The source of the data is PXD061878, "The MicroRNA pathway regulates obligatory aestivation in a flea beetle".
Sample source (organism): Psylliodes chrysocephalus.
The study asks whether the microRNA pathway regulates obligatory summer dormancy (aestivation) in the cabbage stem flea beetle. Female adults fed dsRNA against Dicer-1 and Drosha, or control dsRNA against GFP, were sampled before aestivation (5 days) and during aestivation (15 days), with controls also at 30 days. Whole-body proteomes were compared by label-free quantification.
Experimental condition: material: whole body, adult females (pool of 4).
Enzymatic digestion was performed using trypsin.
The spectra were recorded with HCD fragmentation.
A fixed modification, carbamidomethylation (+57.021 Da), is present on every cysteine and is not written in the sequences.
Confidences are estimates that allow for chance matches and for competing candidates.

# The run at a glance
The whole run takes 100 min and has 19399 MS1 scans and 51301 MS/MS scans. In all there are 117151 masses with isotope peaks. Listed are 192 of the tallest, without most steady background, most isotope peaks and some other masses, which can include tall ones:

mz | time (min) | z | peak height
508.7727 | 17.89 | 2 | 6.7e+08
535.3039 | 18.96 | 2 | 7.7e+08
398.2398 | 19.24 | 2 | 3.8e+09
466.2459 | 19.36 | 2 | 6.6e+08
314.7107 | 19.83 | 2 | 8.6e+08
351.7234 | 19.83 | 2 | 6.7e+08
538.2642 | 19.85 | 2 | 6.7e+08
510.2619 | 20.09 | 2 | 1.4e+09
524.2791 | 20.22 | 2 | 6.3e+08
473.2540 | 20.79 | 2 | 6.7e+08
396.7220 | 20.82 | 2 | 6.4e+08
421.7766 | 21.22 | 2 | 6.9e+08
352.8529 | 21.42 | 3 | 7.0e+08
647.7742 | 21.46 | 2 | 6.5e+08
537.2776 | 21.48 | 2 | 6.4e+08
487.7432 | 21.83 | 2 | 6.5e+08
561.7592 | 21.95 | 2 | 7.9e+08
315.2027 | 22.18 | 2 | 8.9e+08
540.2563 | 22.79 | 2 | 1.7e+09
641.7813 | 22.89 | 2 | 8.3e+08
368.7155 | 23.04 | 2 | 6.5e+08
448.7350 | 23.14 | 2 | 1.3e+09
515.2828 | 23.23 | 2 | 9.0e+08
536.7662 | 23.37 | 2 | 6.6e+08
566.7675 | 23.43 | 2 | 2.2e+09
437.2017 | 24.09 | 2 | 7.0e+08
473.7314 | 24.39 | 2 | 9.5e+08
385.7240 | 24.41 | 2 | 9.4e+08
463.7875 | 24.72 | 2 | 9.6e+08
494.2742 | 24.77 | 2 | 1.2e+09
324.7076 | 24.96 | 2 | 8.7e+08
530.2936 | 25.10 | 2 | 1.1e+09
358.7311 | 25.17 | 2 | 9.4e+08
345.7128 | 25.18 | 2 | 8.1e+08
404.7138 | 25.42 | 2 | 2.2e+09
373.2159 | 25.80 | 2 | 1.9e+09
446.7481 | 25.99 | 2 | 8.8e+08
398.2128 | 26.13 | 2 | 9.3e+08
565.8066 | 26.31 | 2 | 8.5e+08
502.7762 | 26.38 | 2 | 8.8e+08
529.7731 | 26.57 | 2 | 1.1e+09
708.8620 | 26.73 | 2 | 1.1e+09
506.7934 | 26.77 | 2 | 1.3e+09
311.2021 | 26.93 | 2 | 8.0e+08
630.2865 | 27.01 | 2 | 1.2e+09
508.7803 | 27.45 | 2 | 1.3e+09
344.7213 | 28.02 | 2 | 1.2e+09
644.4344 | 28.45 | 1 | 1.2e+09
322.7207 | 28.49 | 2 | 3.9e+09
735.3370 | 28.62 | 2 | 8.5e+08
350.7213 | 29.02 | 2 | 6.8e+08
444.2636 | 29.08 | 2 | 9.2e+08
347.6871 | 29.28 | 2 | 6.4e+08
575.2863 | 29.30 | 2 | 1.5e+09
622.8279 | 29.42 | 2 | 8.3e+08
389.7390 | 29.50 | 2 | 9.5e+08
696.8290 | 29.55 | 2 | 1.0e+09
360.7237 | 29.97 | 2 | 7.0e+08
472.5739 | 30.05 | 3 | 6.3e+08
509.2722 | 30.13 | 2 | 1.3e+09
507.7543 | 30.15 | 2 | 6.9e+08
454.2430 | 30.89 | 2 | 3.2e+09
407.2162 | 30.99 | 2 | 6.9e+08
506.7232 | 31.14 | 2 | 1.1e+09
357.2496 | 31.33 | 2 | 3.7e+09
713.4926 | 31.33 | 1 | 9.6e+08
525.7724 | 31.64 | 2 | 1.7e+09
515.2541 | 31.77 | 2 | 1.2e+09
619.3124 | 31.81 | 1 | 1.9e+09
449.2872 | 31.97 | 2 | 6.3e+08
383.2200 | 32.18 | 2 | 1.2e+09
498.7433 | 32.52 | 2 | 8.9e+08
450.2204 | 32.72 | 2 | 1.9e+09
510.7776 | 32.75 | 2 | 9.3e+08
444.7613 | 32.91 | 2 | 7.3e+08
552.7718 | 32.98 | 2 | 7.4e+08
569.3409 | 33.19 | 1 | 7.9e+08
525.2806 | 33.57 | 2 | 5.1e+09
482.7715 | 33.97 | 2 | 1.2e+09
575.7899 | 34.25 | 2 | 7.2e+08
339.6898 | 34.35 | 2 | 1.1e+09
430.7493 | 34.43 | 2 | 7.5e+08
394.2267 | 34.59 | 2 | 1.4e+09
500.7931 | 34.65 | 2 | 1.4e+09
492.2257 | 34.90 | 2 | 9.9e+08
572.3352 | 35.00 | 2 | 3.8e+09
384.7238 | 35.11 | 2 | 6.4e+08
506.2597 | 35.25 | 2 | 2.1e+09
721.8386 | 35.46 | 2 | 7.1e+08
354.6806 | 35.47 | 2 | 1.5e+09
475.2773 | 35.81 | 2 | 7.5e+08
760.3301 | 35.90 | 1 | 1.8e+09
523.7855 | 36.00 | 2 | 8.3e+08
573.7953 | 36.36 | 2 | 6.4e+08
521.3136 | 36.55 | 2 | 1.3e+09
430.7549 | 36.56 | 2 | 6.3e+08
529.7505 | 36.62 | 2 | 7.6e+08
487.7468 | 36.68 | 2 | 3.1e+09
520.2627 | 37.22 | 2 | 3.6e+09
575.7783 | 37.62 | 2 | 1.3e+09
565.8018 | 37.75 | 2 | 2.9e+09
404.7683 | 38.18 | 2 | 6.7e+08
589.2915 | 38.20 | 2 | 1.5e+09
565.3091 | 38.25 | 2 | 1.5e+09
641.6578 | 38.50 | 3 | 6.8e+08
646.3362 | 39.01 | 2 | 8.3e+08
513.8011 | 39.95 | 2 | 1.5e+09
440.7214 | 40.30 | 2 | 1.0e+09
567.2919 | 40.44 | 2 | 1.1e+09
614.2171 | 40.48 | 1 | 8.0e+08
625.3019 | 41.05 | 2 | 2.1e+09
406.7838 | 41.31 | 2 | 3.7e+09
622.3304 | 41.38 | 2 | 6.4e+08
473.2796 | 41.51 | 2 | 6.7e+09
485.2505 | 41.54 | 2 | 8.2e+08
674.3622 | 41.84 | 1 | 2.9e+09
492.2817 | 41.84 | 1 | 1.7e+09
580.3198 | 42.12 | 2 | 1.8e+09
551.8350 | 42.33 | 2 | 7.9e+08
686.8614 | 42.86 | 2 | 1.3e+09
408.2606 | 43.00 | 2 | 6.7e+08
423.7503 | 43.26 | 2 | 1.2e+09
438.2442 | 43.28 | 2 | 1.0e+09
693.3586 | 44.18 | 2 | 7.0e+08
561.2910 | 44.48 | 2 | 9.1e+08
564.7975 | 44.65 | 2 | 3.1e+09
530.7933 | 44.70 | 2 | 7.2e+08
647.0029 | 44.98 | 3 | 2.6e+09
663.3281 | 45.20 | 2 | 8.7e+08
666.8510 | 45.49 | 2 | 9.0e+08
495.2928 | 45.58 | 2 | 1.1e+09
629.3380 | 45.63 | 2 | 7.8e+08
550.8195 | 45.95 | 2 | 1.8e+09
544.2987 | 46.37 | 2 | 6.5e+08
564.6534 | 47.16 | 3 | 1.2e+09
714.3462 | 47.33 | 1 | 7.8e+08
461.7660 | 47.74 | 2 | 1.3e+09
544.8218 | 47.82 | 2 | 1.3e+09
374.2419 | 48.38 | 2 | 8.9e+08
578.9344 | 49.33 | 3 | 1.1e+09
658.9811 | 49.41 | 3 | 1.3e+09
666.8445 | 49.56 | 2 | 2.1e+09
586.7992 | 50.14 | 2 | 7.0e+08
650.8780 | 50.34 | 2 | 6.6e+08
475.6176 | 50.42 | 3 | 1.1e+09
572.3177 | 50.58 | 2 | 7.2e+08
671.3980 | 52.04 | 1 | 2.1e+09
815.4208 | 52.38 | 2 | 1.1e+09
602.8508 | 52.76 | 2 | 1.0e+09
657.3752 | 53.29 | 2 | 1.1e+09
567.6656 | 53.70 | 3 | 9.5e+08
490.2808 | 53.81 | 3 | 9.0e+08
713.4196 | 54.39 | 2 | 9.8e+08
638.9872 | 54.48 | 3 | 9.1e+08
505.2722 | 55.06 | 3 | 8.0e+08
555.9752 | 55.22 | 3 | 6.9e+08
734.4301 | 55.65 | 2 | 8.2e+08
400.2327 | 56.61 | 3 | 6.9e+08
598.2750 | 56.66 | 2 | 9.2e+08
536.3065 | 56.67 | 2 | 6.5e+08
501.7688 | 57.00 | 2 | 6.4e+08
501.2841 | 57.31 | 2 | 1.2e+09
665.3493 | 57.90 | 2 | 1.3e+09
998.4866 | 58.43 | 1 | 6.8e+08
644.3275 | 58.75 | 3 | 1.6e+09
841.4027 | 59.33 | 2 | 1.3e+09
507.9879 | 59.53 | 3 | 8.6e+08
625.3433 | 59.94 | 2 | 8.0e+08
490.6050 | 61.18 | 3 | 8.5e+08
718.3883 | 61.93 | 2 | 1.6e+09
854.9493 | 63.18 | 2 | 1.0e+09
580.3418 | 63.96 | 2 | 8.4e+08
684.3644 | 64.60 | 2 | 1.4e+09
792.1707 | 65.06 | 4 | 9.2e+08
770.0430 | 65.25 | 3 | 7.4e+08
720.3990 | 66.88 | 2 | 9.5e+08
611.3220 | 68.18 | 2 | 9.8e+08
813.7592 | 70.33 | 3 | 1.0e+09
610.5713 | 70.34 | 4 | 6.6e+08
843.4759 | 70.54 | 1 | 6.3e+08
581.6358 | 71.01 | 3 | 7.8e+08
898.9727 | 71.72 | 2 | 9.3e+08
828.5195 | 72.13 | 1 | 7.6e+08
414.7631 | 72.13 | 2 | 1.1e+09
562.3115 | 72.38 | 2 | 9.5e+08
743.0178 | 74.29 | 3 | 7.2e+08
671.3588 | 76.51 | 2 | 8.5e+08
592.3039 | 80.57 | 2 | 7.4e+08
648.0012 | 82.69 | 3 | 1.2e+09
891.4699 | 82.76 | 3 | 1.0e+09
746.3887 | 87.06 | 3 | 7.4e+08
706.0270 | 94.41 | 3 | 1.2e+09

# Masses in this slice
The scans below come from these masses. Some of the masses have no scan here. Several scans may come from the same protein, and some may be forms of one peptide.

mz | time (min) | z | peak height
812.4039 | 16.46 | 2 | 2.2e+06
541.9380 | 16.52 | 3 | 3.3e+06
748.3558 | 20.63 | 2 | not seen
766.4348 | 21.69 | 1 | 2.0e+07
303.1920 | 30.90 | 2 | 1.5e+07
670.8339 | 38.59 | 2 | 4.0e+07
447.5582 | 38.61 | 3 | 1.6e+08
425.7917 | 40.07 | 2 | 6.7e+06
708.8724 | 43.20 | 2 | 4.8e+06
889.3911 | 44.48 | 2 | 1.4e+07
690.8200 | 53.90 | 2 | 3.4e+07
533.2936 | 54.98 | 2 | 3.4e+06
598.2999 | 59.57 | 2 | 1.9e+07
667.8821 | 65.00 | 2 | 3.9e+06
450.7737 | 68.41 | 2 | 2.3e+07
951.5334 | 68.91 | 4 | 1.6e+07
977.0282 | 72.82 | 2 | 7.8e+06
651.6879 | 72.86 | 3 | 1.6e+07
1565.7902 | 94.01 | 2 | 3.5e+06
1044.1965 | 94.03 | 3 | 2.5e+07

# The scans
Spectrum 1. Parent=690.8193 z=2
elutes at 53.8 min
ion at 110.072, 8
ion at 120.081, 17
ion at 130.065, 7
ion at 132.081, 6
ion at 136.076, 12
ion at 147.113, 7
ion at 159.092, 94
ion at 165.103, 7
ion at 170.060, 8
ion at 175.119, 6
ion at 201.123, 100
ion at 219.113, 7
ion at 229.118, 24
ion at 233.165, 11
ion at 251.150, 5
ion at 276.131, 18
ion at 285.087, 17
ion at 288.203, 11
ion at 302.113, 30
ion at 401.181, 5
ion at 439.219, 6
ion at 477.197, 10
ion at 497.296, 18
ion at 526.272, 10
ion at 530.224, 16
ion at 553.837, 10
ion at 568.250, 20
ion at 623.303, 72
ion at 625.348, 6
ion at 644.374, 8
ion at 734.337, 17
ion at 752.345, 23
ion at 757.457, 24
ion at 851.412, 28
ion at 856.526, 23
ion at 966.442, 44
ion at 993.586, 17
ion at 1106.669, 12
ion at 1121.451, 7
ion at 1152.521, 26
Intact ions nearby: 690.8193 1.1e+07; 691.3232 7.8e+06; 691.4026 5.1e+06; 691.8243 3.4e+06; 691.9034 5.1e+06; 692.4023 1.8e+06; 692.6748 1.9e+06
Assigned peaks: 147.113 [y1], 439.219 [y3], 623.303 [y5], 752.345 [y6], 851.412 [y7], 966.442 [y8], 1152.521 [y9], 229.118 [b2], 530.224 [b4], 734.337 [y6-H2O], 568.250 [y9-NH3++], 201.123 [a2], 302.113 [int WD], 401.181 [int WDV], 477.197 [int EPSY], 136.076 [imm. Y], 159.092 [imm. W]
Rank 1: DIWDVEPSYEK
ID confidence: confident
Close rivals: nothing close
From: Alpha-1,4 glucan phosphorylase (PSYICH_LOCUS817, A0A9P0CIF6)
Probably mixed in: FQLHVLLNELR [z=2] - 175.119 [y1], 288.203 [y2], 625.348 [b5], 644.374 [y5], 757.457 [y6], 856.526 [y7], 993.586 [y8], 1106.669 [y9]

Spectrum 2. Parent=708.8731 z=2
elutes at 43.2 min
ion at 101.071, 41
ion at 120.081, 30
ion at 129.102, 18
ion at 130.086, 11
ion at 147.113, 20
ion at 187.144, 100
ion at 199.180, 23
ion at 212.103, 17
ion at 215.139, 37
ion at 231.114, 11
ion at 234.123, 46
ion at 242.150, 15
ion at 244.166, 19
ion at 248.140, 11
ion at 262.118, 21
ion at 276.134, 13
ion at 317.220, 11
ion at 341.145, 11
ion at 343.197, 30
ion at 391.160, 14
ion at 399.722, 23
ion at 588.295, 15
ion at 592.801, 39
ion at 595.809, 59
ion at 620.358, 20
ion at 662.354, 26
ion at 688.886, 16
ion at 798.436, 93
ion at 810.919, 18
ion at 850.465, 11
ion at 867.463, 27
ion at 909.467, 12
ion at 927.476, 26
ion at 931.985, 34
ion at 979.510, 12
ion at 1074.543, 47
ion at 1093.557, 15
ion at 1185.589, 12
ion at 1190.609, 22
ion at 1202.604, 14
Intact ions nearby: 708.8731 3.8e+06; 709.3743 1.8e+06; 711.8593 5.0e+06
Assigned peaks: 147.113 [y1], 244.166 [y2], 588.295 [y5], 798.436 [y7], 399.722 [y7++], 927.476 [y8], 1074.543 [y9], 1202.604 [y10], 215.139 [b2], 343.197 [b3], 129.102 [y1-H2O], 130.086 [y1-NH3], 909.467 [y8-H2O], 592.801 [y10-H2O++], 187.144 [a2], 242.150 [int LQ], 248.140 [int QF-CO], 276.134 [int QF], 101.071 [imm. Q], 120.081 [imm. F]
Rank 1: TLQFEPLENTPK
ID confidence: confident
Close rivals: nothing close
From: Ig-like domain-containing protein (PSYICH_LOCUS12261, A0A9P0GDE6)
Probably mixed in: IIPNESGTLITMK [z=2] - 850.465 [y8], 979.510 [y9], 1093.557 [y10], 1190.609 [y11]

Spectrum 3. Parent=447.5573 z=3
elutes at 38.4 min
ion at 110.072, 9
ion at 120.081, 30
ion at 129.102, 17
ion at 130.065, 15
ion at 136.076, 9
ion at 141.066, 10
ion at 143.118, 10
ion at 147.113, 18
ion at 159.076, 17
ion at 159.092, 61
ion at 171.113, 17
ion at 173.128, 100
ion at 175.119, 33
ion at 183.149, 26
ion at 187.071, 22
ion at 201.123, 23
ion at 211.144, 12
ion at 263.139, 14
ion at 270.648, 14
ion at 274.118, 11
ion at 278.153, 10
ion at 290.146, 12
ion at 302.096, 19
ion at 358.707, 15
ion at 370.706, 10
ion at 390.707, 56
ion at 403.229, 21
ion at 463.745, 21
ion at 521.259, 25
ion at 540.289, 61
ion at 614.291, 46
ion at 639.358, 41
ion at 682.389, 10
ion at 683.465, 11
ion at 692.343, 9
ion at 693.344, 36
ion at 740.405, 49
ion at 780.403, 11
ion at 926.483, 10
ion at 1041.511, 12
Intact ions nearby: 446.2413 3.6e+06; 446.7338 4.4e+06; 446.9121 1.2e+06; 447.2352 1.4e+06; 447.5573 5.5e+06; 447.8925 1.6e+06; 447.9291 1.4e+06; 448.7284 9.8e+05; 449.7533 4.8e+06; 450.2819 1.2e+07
Assigned peaks: 175.119 [y1], 290.146 [y2], 403.229 [y3], 540.289 [y4], 270.648 [y4++], 639.358 [y5], 740.405 [y6], 370.706 [y6++], 926.483 [y7], 463.745 [y7++], 1041.511 [y8], 521.259 [y8++], 614.291 [y10++], 171.113 [b2], 143.118 [a2], 159.076 [int GE-CO], 173.128 [int TV-CO], 187.071 [int GE], 201.123 [int TV], 302.096 [int GED], 110.072 [imm. H], 159.092 [imm. W]
Rank 1: IGEDWTVHLDR
ID confidence: confident
Close rivals: nothing close
From: Alpha-1,4 glucan phosphorylase (PSYICH_LOCUS817, A0A9P0CIF6)

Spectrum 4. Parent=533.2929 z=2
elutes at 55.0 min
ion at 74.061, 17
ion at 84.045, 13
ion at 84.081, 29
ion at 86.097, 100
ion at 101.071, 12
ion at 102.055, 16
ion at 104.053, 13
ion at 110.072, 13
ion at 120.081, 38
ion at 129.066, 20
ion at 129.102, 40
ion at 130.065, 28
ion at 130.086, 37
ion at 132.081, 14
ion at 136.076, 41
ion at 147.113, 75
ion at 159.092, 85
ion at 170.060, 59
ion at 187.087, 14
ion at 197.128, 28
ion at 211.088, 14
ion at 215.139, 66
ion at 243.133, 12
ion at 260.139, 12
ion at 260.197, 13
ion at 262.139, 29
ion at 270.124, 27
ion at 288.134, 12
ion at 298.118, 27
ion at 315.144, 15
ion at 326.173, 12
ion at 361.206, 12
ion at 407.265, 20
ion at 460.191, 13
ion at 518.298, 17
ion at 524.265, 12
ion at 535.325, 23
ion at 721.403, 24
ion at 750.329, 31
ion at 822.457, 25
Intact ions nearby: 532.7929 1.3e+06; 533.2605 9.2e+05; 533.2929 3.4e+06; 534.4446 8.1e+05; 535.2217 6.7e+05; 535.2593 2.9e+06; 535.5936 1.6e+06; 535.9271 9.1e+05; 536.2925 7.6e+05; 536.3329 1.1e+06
Assigned peaks: 147.113 [y1], 260.197 [y2], 407.265 [y3], 535.325 [y4], 721.403 [y5], 361.206 [y5++], 822.457 [y6], 243.133 [b2], 129.102 [y1-H2O], 130.086 [y1-NH3], 518.298 [y4-NH3], 326.173 [b3-H2O], 102.055 [a1], 215.139 [a2], 260.139 [int TW-CO], 270.124 [int TW-H2O], 288.134 [int TW], 315.144 [int WQ], 74.061 [imm. T], 84.045 [imm. E-H2O], 84.081 [imm. K-NH3], 86.097 [imm. L/I], 101.071 [imm. Q], 120.081 [imm. F], 159.092 [imm. W]
Rank 1: ELTWQFIK selected as M+1
ID confidence: confident
Close rivals: nothing close
From: Aminopeptidase (PSYICH_LOCUS6307, A0A9P0CRS8)

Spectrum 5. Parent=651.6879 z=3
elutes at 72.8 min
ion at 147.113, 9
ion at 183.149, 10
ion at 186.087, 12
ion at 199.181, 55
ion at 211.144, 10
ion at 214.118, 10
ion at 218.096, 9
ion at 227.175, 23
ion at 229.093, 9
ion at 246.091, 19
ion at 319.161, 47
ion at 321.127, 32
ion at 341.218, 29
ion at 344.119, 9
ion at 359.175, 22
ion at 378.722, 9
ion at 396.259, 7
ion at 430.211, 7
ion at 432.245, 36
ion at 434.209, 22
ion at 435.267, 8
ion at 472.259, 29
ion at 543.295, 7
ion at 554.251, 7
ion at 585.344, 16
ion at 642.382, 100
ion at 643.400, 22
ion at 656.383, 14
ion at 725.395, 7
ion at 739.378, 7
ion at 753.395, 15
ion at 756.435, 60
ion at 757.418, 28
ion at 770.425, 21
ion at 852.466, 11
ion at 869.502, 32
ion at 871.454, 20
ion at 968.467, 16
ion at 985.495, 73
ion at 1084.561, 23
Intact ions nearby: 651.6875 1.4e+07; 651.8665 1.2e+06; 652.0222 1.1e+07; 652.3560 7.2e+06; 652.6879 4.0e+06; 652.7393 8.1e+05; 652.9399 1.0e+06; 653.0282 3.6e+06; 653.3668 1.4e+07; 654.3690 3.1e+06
Assigned peaks: 147.113 [y1], 319.161 [y3], 432.245 [y4], 642.382 [y6], 871.454 [y8], 985.495 [y9], 1084.561 [y10], 227.175 [b2], 341.218 [b3], 472.259 [b4], 585.344 [b5], 656.383 [b6], 770.425 [b7], 968.467 [y9-NH3], 753.395 [b7-NH3], 852.466 [b8-NH3], 199.181 [a2], 183.149 [int PI-CO], 186.087 [int AN], 211.144 [int PI], 214.118 [int NV], 218.096 [int NM-CO], 229.093 [int NN], 246.091 [int NM], 344.119 [int NND], 359.175 [int INM], 430.211 [int NMIA]
Rank 1: LINMIANVVNNDPIIGDK
ID confidence: confident
Close rivals: nothing close
From: Alpha-1,4 glucan phosphorylase (PSYICH_LOCUS817, A0A9P0CIF6)

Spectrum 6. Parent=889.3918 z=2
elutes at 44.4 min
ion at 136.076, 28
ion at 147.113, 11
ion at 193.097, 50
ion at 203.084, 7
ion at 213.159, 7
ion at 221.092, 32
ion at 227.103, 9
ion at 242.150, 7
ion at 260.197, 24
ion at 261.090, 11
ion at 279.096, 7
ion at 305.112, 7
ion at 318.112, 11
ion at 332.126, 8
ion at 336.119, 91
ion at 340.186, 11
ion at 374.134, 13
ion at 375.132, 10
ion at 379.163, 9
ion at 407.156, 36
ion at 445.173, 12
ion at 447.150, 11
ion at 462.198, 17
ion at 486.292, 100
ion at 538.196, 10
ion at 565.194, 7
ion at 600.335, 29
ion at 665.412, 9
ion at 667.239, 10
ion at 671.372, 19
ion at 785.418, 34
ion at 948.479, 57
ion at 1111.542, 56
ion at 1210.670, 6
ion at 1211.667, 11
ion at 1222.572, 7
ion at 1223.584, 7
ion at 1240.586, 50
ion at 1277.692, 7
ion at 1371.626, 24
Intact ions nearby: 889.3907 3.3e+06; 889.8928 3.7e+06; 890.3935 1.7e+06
Assigned peaks: 147.113 [y1], 260.197 [y2], 486.292 [y4], 600.335 [y5], 671.372 [y6], 785.418 [y7], 948.479 [y8], 1111.542 [y9], 1240.586 [y10], 1371.626 [y11], 221.092 [b2], 336.119 [b3], 407.156 [b4], 538.196 [b5], 667.239 [b6], 1222.572 [y10-H2O], 203.084 [b2-H2O], 318.112 [b3-H2O], 193.097 [a2], 379.163 [a4], 227.103 [int PE], 261.090 [int ME], 279.096 [int YD], 332.126 [int AME], 340.186 [int PEL], 136.076 [imm. Y], 1223.584 [y10-H2O 13C]
Rank 1: GYDAMEYYNANPELK
ID confidence: confident
Close rivals: nothing close
From: Alpha-1,4 glucan phosphorylase (PSYICH_LOCUS817, A0A9P0CIF6)

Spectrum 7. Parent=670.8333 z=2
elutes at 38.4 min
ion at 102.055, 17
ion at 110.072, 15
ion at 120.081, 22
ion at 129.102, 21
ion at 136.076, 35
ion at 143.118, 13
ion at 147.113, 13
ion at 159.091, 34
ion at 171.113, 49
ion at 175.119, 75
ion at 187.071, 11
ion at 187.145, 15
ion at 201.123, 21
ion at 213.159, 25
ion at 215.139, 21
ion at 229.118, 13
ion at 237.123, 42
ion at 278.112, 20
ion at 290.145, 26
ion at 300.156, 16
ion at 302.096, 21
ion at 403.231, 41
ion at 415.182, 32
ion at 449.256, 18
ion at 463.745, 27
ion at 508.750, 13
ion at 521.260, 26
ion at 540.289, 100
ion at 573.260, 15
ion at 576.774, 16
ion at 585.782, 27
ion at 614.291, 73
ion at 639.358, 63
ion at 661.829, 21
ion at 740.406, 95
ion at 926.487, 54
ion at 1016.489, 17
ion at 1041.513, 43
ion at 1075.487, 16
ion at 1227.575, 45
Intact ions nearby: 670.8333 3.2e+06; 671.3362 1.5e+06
The same neutral mass as scan 3, in a different charge state and at about the same time. Recurring here: that scan's y4, y5, y6, y7, y7++, y8, y8++ and y10++.
Assigned peaks: 175.119 [y1], 290.145 [y2], 403.231 [y3], 540.289 [y4], 639.358 [y5], 740.406 [y6], 926.487 [y7], 463.745 [y7++], 1041.513 [y8], 521.260 [y8++], 585.782 [y9++], 1227.575 [y10], 614.291 [y10++], 171.113 [b2], 300.156 [b3], 415.182 [b4], 576.774 [y9-H2O++], 143.118 [a2], 661.829 [precursor-H2O++], 187.071 [int GE], 201.123 [int TV], 229.118 [int LD], 302.096 [int GED], 102.055 [imm. E], 110.072 [imm. H], 159.091 [imm. W]
Rank 1: IGEDWTVHLDR
ID confidence: confident
Close rivals: nothing close
From: Alpha-1,4 glucan phosphorylase (PSYICH_LOCUS817, A0A9P0CIF6)

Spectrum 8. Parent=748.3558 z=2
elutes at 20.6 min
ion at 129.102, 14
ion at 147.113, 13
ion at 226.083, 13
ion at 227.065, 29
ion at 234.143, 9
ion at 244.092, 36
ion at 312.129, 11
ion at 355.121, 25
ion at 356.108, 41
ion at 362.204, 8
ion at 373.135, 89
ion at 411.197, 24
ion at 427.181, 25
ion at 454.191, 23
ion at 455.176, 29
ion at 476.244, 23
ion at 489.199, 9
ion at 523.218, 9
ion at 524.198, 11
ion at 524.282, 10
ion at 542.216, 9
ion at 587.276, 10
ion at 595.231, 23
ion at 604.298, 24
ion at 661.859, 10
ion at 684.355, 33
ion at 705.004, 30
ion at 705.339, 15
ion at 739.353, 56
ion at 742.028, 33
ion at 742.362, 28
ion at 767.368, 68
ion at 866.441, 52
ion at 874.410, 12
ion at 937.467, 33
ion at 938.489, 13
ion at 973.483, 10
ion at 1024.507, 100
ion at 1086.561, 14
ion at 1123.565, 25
Assigned peaks: 147.113 [y1], 234.143 [y2], 362.204 [y3], 476.244 [y4], 604.298 [y5], 767.368 [y6], 866.441 [y7], 937.467 [y8], 1024.507 [y9], 1123.565 [y10], 244.092 [b2], 373.135 [b3], 129.102 [y1-H2O], 587.276 [y5-NH3], 226.083 [b2-H2O], 227.065 [b2-NH3], 355.121 [b3-H2O], 356.108 [b3-NH3], 454.191 [b4-H2O], 455.176 [b4-NH3], 542.216 [b5-NH3], 874.410 [b8-H2O], 739.353 [precursor-H2O++]
Rank 1: QDEVSAVYQNQSK
ID confidence: confident
Close rivals: nothing close
From: Alpha-1,4 glucan phosphorylase (PSYICH_LOCUS817, A0A9P0CIF6)

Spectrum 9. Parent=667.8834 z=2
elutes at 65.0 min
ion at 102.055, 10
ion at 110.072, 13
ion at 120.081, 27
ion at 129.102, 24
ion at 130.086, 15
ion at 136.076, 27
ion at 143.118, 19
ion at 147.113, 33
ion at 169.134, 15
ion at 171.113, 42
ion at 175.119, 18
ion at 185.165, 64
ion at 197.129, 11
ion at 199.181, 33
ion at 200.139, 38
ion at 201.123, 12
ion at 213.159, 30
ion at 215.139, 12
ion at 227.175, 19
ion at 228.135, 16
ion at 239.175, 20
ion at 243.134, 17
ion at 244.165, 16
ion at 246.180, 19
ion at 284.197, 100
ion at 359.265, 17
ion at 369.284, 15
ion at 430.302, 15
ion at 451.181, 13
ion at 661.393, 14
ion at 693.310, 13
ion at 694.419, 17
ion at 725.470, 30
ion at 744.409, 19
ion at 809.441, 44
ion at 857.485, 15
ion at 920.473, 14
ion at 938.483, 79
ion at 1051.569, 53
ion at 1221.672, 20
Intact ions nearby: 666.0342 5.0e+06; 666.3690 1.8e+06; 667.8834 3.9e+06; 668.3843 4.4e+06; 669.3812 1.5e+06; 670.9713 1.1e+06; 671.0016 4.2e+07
Assigned peaks: 147.113 [y1], 246.180 [y2], 359.265 [y3], 430.302 [y4], 694.419 [y6], 809.441 [y7], 938.483 [y8], 1051.569 [y9], 1221.672 [y11], 171.113 [b2], 284.197 [b3], 129.102 [y1-H2O], 130.086 [y1-NH3], 920.473 [y8-H2O], 143.118 [a2], 185.165 [int LV-CO], 199.181 [int LL-CO], 213.159 [int LV], 215.139 [int LE-CO], 227.175 [int LL], 243.134 [int LE], 451.181 [int DTYA], 102.055 [imm. E], 136.076 [imm. Y]
Rank 1: LGLLEDTYALVK
ID confidence: confident
Close rivals: nothing close
From: Aminopeptidase (PSYICH_LOCUS6307, A0A9P0CRS8)

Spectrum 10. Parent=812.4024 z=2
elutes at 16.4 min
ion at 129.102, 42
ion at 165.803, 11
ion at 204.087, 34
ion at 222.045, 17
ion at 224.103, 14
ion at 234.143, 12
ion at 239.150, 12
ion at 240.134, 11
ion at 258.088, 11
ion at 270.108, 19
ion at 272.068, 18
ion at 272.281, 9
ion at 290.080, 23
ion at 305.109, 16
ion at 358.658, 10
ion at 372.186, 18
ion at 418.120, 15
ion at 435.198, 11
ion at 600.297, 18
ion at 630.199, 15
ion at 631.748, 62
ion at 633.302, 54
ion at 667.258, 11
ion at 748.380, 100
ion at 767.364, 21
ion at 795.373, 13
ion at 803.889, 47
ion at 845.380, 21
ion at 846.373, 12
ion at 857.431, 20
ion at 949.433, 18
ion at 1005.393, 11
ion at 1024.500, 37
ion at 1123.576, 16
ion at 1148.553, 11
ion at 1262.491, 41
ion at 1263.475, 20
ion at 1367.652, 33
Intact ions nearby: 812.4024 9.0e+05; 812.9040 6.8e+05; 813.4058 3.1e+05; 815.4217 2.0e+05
Against scan 8, the neutral mass is about 128.09 Da heavier. Shared peaks include that scan's y2, y6, y9 and y10. Moved by the same mass: that scan's b2 to 372.186 (b3 here).
Assigned peaks: 234.143 [y2], 767.364 [y6], 1024.500 [y9], 1123.576 [y10], 372.186 [b3], 600.297 [b5], 857.431 [b8], 1148.553 [b10], 129.102 [y1-H2O], 239.150 [b2-H2O], 240.134 [b2-NH3], 803.889 [precursor-NH3++]
Rank 1: KQDEVSAVYQNQSK
ID confidence: confident
Close rivals: nothing close
From: Alpha-1,4 glucan phosphorylase (PSYICH_LOCUS817, A0A9P0CIF6)

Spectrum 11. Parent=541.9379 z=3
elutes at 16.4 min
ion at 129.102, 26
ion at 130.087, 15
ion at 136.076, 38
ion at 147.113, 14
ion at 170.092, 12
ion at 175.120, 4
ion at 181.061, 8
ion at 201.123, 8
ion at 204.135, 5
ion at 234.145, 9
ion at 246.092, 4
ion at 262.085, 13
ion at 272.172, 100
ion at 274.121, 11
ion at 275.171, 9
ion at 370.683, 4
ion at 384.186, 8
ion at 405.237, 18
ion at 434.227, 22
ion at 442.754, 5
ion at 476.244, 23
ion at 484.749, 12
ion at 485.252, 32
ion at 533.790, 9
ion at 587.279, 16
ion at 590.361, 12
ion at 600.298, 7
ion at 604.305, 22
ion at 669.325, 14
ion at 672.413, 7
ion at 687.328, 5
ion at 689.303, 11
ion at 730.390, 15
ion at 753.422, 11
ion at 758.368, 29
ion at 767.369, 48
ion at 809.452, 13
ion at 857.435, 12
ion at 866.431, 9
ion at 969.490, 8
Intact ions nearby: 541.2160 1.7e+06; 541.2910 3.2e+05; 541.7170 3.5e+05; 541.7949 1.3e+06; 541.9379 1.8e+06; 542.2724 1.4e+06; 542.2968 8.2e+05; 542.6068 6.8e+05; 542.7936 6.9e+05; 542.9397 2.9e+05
The same neutral mass as scan 10, in a different charge state and at about the same time. The peaks in common include scan 10's b5, b8, y2 and y6.
Assigned peaks: 147.113 [y1], 234.145 [y2], 476.244 [y4], 604.305 [y5], 767.369 [y6], 384.186 [y6++], 866.431 [y7], 600.298 [b5], 687.328 [b6], 758.368 [b7], 857.435 [b8], 129.102 [y1-H2O], 130.087 [y1-NH3], 587.279 [y5-NH3], 669.325 [b6-H2O], 370.683 [b7-H2O++], 136.076 [imm. Y]
Rank 1: KQDEVSAVYQNQSK
ID confidence: confident
Close rivals: nothing close
From: Alpha-1,4 glucan phosphorylase (PSYICH_LOCUS817, A0A9P0CIF6)

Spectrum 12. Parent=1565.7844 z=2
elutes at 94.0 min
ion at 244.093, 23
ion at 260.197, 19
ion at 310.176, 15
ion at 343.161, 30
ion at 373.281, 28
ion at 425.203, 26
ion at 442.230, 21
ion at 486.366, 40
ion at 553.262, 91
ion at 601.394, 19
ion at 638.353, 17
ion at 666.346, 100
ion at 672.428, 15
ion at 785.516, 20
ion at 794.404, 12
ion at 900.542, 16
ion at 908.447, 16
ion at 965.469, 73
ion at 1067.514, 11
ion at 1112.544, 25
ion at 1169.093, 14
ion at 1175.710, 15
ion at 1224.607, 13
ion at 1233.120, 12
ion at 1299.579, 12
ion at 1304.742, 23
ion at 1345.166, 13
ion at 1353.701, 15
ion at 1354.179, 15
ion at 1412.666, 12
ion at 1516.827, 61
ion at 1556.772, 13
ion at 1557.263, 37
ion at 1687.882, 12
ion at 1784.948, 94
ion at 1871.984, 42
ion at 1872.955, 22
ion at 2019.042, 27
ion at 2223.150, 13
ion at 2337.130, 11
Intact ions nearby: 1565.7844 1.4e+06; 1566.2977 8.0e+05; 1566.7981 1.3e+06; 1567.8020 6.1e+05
Assigned peaks: 260.197 [y2], 373.281 [y3], 486.366 [y4], 601.394 [y5], 672.428 [y6], 785.516 [y7], 900.542 [y8], 1175.710 [y10], 1304.742 [y11], 1516.827 [y13], 1687.882 [y15], 1784.948 [y16], 1871.984 [y17], 2019.042 [y18], 2223.150 [y20], 1169.093 [y21++], 1233.120 [y22++], 1353.701 [y24++], 310.176 [b3], 425.203 [b4], 553.262 [b5], 666.346 [b6], 794.404 [b7], 908.447 [b8], 965.469 [b9], 1112.544 [b10], 1224.607 [y22-NH3++], 638.353 [a6], 1556.772 [precursor-H2O++], 244.093 [int DQ], 343.161 [int VDQ], 442.230 [int VVDQ], 1557.263 [precursor-H2O++ 13C]
Rank 1: [-17.0265]-QVVDQIQNGFFSPGNPDEFKDLADILLK
ID confidence: confident
Close rivals: nothing close
From: Alpha-1,4 glucan phosphorylase (PSYICH_LOCUS817, A0A9P0CIF6)

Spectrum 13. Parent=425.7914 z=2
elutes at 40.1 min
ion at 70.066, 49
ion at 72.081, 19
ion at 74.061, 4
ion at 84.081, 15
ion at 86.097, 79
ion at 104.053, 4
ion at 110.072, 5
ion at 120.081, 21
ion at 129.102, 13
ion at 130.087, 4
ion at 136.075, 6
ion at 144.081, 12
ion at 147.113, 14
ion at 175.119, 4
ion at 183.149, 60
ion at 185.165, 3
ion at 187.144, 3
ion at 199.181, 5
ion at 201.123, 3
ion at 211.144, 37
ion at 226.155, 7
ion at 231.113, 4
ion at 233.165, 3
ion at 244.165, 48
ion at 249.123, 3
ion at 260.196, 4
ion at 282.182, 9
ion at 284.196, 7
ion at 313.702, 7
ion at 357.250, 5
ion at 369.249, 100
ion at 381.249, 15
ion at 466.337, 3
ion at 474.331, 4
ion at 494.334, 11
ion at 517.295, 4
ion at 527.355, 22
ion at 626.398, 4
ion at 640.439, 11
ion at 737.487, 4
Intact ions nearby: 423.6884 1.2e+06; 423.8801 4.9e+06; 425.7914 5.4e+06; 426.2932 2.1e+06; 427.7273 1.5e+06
Assigned peaks: 147.113 [y1], 244.165 [y2], 357.250 [y3], 527.355 [y5], 640.439 [y6], 737.487 [y7], 369.249 [y7++], 211.144 [b2], 494.334 [b5], 129.102 [y1-H2O], 130.087 [y1-NH3], 226.155 [y2-H2O], 183.149 [a2], 466.337 [a5], 282.182 [int PIA], 284.196 [int IAV], 381.249 [int PIAV], 70.066 [imm. P], 72.081 [imm. V], 84.081 [imm. K-NH3], 86.097 [imm. L/I]
Rank 1: LPIAVIPK
ID confidence: confident
Close rivals: nothing close
From: Aminopeptidase (PSYICH_LOCUS6307, A0A9P0CRS8)

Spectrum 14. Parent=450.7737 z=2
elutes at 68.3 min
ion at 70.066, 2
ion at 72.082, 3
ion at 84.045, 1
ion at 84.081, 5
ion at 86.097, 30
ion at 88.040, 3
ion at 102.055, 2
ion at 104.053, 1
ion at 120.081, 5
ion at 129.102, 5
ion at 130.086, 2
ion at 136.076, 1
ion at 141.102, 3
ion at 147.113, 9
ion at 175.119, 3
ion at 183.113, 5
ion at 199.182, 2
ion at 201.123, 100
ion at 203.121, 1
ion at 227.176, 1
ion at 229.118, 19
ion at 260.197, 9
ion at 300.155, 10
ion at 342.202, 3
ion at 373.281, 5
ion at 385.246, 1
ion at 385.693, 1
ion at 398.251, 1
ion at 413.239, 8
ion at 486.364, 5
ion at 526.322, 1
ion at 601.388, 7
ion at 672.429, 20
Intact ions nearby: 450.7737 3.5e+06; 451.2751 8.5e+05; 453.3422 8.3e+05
Compared with scan 12, this peptide measures about 2230.02 Da lighter. Recurring here: that scan's y2, y3, y4, y5 and y6.
Assigned peaks: 147.113 [y1], 260.197 [y2], 373.281 [y3], 486.364 [y4], 601.388 [y5], 672.429 [y6], 229.118 [b2], 300.155 [b3], 129.102 [y1-H2O], 130.086 [y1-NH3], 88.040 [a1], 201.123 [a2], 199.182 [int IL-CO], 227.176 [int IL], 342.202 [int DIL], 413.239 [int LADI], 84.081 [imm. K-NH3], 86.097 [imm. L/I]
Rank 1: DLADILLK
ID confidence: confident
Close rivals: nothing close
From: Alpha-1,4 glucan phosphorylase (PSYICH_LOCUS817, A0A9P0CIF6)

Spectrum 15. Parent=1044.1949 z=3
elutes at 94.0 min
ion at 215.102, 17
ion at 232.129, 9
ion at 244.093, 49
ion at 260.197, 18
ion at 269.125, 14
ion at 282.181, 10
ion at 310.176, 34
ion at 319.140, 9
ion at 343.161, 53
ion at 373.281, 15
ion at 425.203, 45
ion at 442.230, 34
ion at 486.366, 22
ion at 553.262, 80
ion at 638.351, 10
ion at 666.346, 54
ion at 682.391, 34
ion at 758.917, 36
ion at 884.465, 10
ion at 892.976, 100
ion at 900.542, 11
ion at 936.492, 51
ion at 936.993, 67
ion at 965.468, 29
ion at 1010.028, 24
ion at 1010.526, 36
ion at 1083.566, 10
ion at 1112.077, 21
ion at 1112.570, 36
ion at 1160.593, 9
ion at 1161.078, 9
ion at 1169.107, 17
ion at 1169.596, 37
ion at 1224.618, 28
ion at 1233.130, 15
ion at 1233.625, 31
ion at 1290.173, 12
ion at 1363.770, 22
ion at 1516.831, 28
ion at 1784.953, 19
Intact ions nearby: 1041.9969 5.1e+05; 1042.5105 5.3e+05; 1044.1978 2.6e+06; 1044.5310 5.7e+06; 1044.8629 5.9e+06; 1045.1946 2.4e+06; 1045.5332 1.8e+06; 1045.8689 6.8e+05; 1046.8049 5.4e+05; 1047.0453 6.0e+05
The same neutral mass as scan 12, in a different charge state and at about the same time. The peaks in common include scan 12's b9, y2, y3, y4, y8, y13, y16 and y22++.
Assigned peaks: 260.197 [y2], 373.281 [y3], 486.366 [y4], 900.542 [y8], 1516.831 [y13], 758.917 [y13++], 1784.953 [y16], 892.976 [y16++], 936.492 [y17++], 1010.028 [y18++], 1083.566 [y19++], 1112.077 [y20++], 1233.130 [y22++], 310.176 [b3], 425.203 [b4], 553.262 [b5], 666.346 [b6], 965.468 [b9], 884.465 [y16-NH3++], 1224.618 [y22-NH3++], 282.181 [a3], 638.351 [a6], 215.102 [int VD], 244.093 [int DQ], 269.125 [int PGN], 319.140 [int NGF], 343.161 [int VDQ], 442.230 [int VVDQ], 936.993 [y17++ 13C], 1010.526 [y18++ 13C], 1112.570 [y20++ 13C], 1233.625 [y22++ 13C]
Rank 1: [-17.0265]-QVVDQIQNGFFSPGNPDEFKDLADILLK
ID confidence: confident
Close rivals: nothing close
From: Alpha-1,4 glucan phosphorylase (PSYICH_LOCUS817, A0A9P0CIF6)

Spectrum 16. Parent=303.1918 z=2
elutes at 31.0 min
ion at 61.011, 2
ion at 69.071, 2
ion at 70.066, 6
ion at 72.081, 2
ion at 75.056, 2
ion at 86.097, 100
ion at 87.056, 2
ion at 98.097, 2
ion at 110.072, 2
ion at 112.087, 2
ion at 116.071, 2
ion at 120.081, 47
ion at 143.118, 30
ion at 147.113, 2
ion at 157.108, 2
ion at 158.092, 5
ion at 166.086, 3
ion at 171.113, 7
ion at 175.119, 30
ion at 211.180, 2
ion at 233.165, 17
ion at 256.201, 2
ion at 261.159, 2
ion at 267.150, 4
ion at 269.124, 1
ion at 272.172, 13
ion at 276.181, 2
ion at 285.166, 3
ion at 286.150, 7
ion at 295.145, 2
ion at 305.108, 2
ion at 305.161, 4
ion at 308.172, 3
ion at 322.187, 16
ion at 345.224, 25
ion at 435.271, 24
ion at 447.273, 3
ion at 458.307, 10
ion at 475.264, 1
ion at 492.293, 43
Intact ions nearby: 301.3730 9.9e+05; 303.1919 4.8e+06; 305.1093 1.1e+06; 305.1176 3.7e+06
Assigned peaks: nothing assigned
Rank 1: unidentified

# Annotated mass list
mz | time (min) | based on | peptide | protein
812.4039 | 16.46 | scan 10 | KQDEVSAVYQNQSK | Alpha-1,4 glucan phosphorylase (A0A9P0CIF6)
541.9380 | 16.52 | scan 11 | KQDEVSAVYQNQSK | Alpha-1,4 glucan phosphorylase (A0A9P0CIF6)
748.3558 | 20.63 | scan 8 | QDEVSAVYQNQSK | Alpha-1,4 glucan phosphorylase (A0A9P0CIF6)
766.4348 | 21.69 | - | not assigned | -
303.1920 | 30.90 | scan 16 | not assigned | -
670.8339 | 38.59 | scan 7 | IGEDWTVHLDR | Alpha-1,4 glucan phosphorylase (A0A9P0CIF6)
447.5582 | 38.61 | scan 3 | IGEDWTVHLDR | Alpha-1,4 glucan phosphorylase (A0A9P0CIF6)
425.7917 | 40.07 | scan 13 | LPIAVIPK | Aminopeptidase (A0A9P0CRS8)
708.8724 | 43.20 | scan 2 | TLQFEPLENTPK | Ig-like domain-containing protein (A0A9P0GDE6)
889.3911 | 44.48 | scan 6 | GYDAMEYYNANPELK | Alpha-1,4 glucan phosphorylase (A0A9P0CIF6)
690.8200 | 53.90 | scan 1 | DIWDVEPSYEK | Alpha-1,4 glucan phosphorylase (A0A9P0CIF6)
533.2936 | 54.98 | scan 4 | ELTWQFIK selected as M+1 | Aminopeptidase (A0A9P0CRS8)
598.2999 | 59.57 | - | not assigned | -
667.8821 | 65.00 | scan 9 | LGLLEDTYALVK | Aminopeptidase (A0A9P0CRS8)
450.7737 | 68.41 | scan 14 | DLADILLK | Alpha-1,4 glucan phosphorylase (A0A9P0CIF6)
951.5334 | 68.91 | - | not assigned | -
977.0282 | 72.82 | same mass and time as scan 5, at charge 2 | LINMIANVVNNDPIIGDK | Alpha-1,4 glucan phosphorylase (A0A9P0CIF6)
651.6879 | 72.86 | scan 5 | LINMIANVVNNDPIIGDK | Alpha-1,4 glucan phosphorylase (A0A9P0CIF6)
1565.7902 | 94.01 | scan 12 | [-17.0265]-QVVDQIQNGFFSPGNPDEFKDLADILLK | Alpha-1,4 glucan phosphorylase (A0A9P0CIF6)
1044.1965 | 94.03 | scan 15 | [-17.0265]-QVVDQIQNGFFSPGNPDEFKDLADILLK | Alpha-1,4 glucan phosphorylase (A0A9P0CIF6)

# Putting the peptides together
- Scans 1, 3, 5, 6, 7, 8, 10, 11, 12, 14 and 15: 8 peptides of Alpha-1,4 glucan phosphorylase (PSYICH_LOCUS817, A0A9P0CIF6). These scans cover residues 508-518, 623-640, 726-768, 784-797 and 824-834 of its 847 residues.
- Scans 4, 9 and 13: 3 peptides of Aminopeptidase (PSYICH_LOCUS6307, A0A9P0CRS8). These scans cover residues 10-17, 566-577 and 774-781 of its 867 residues.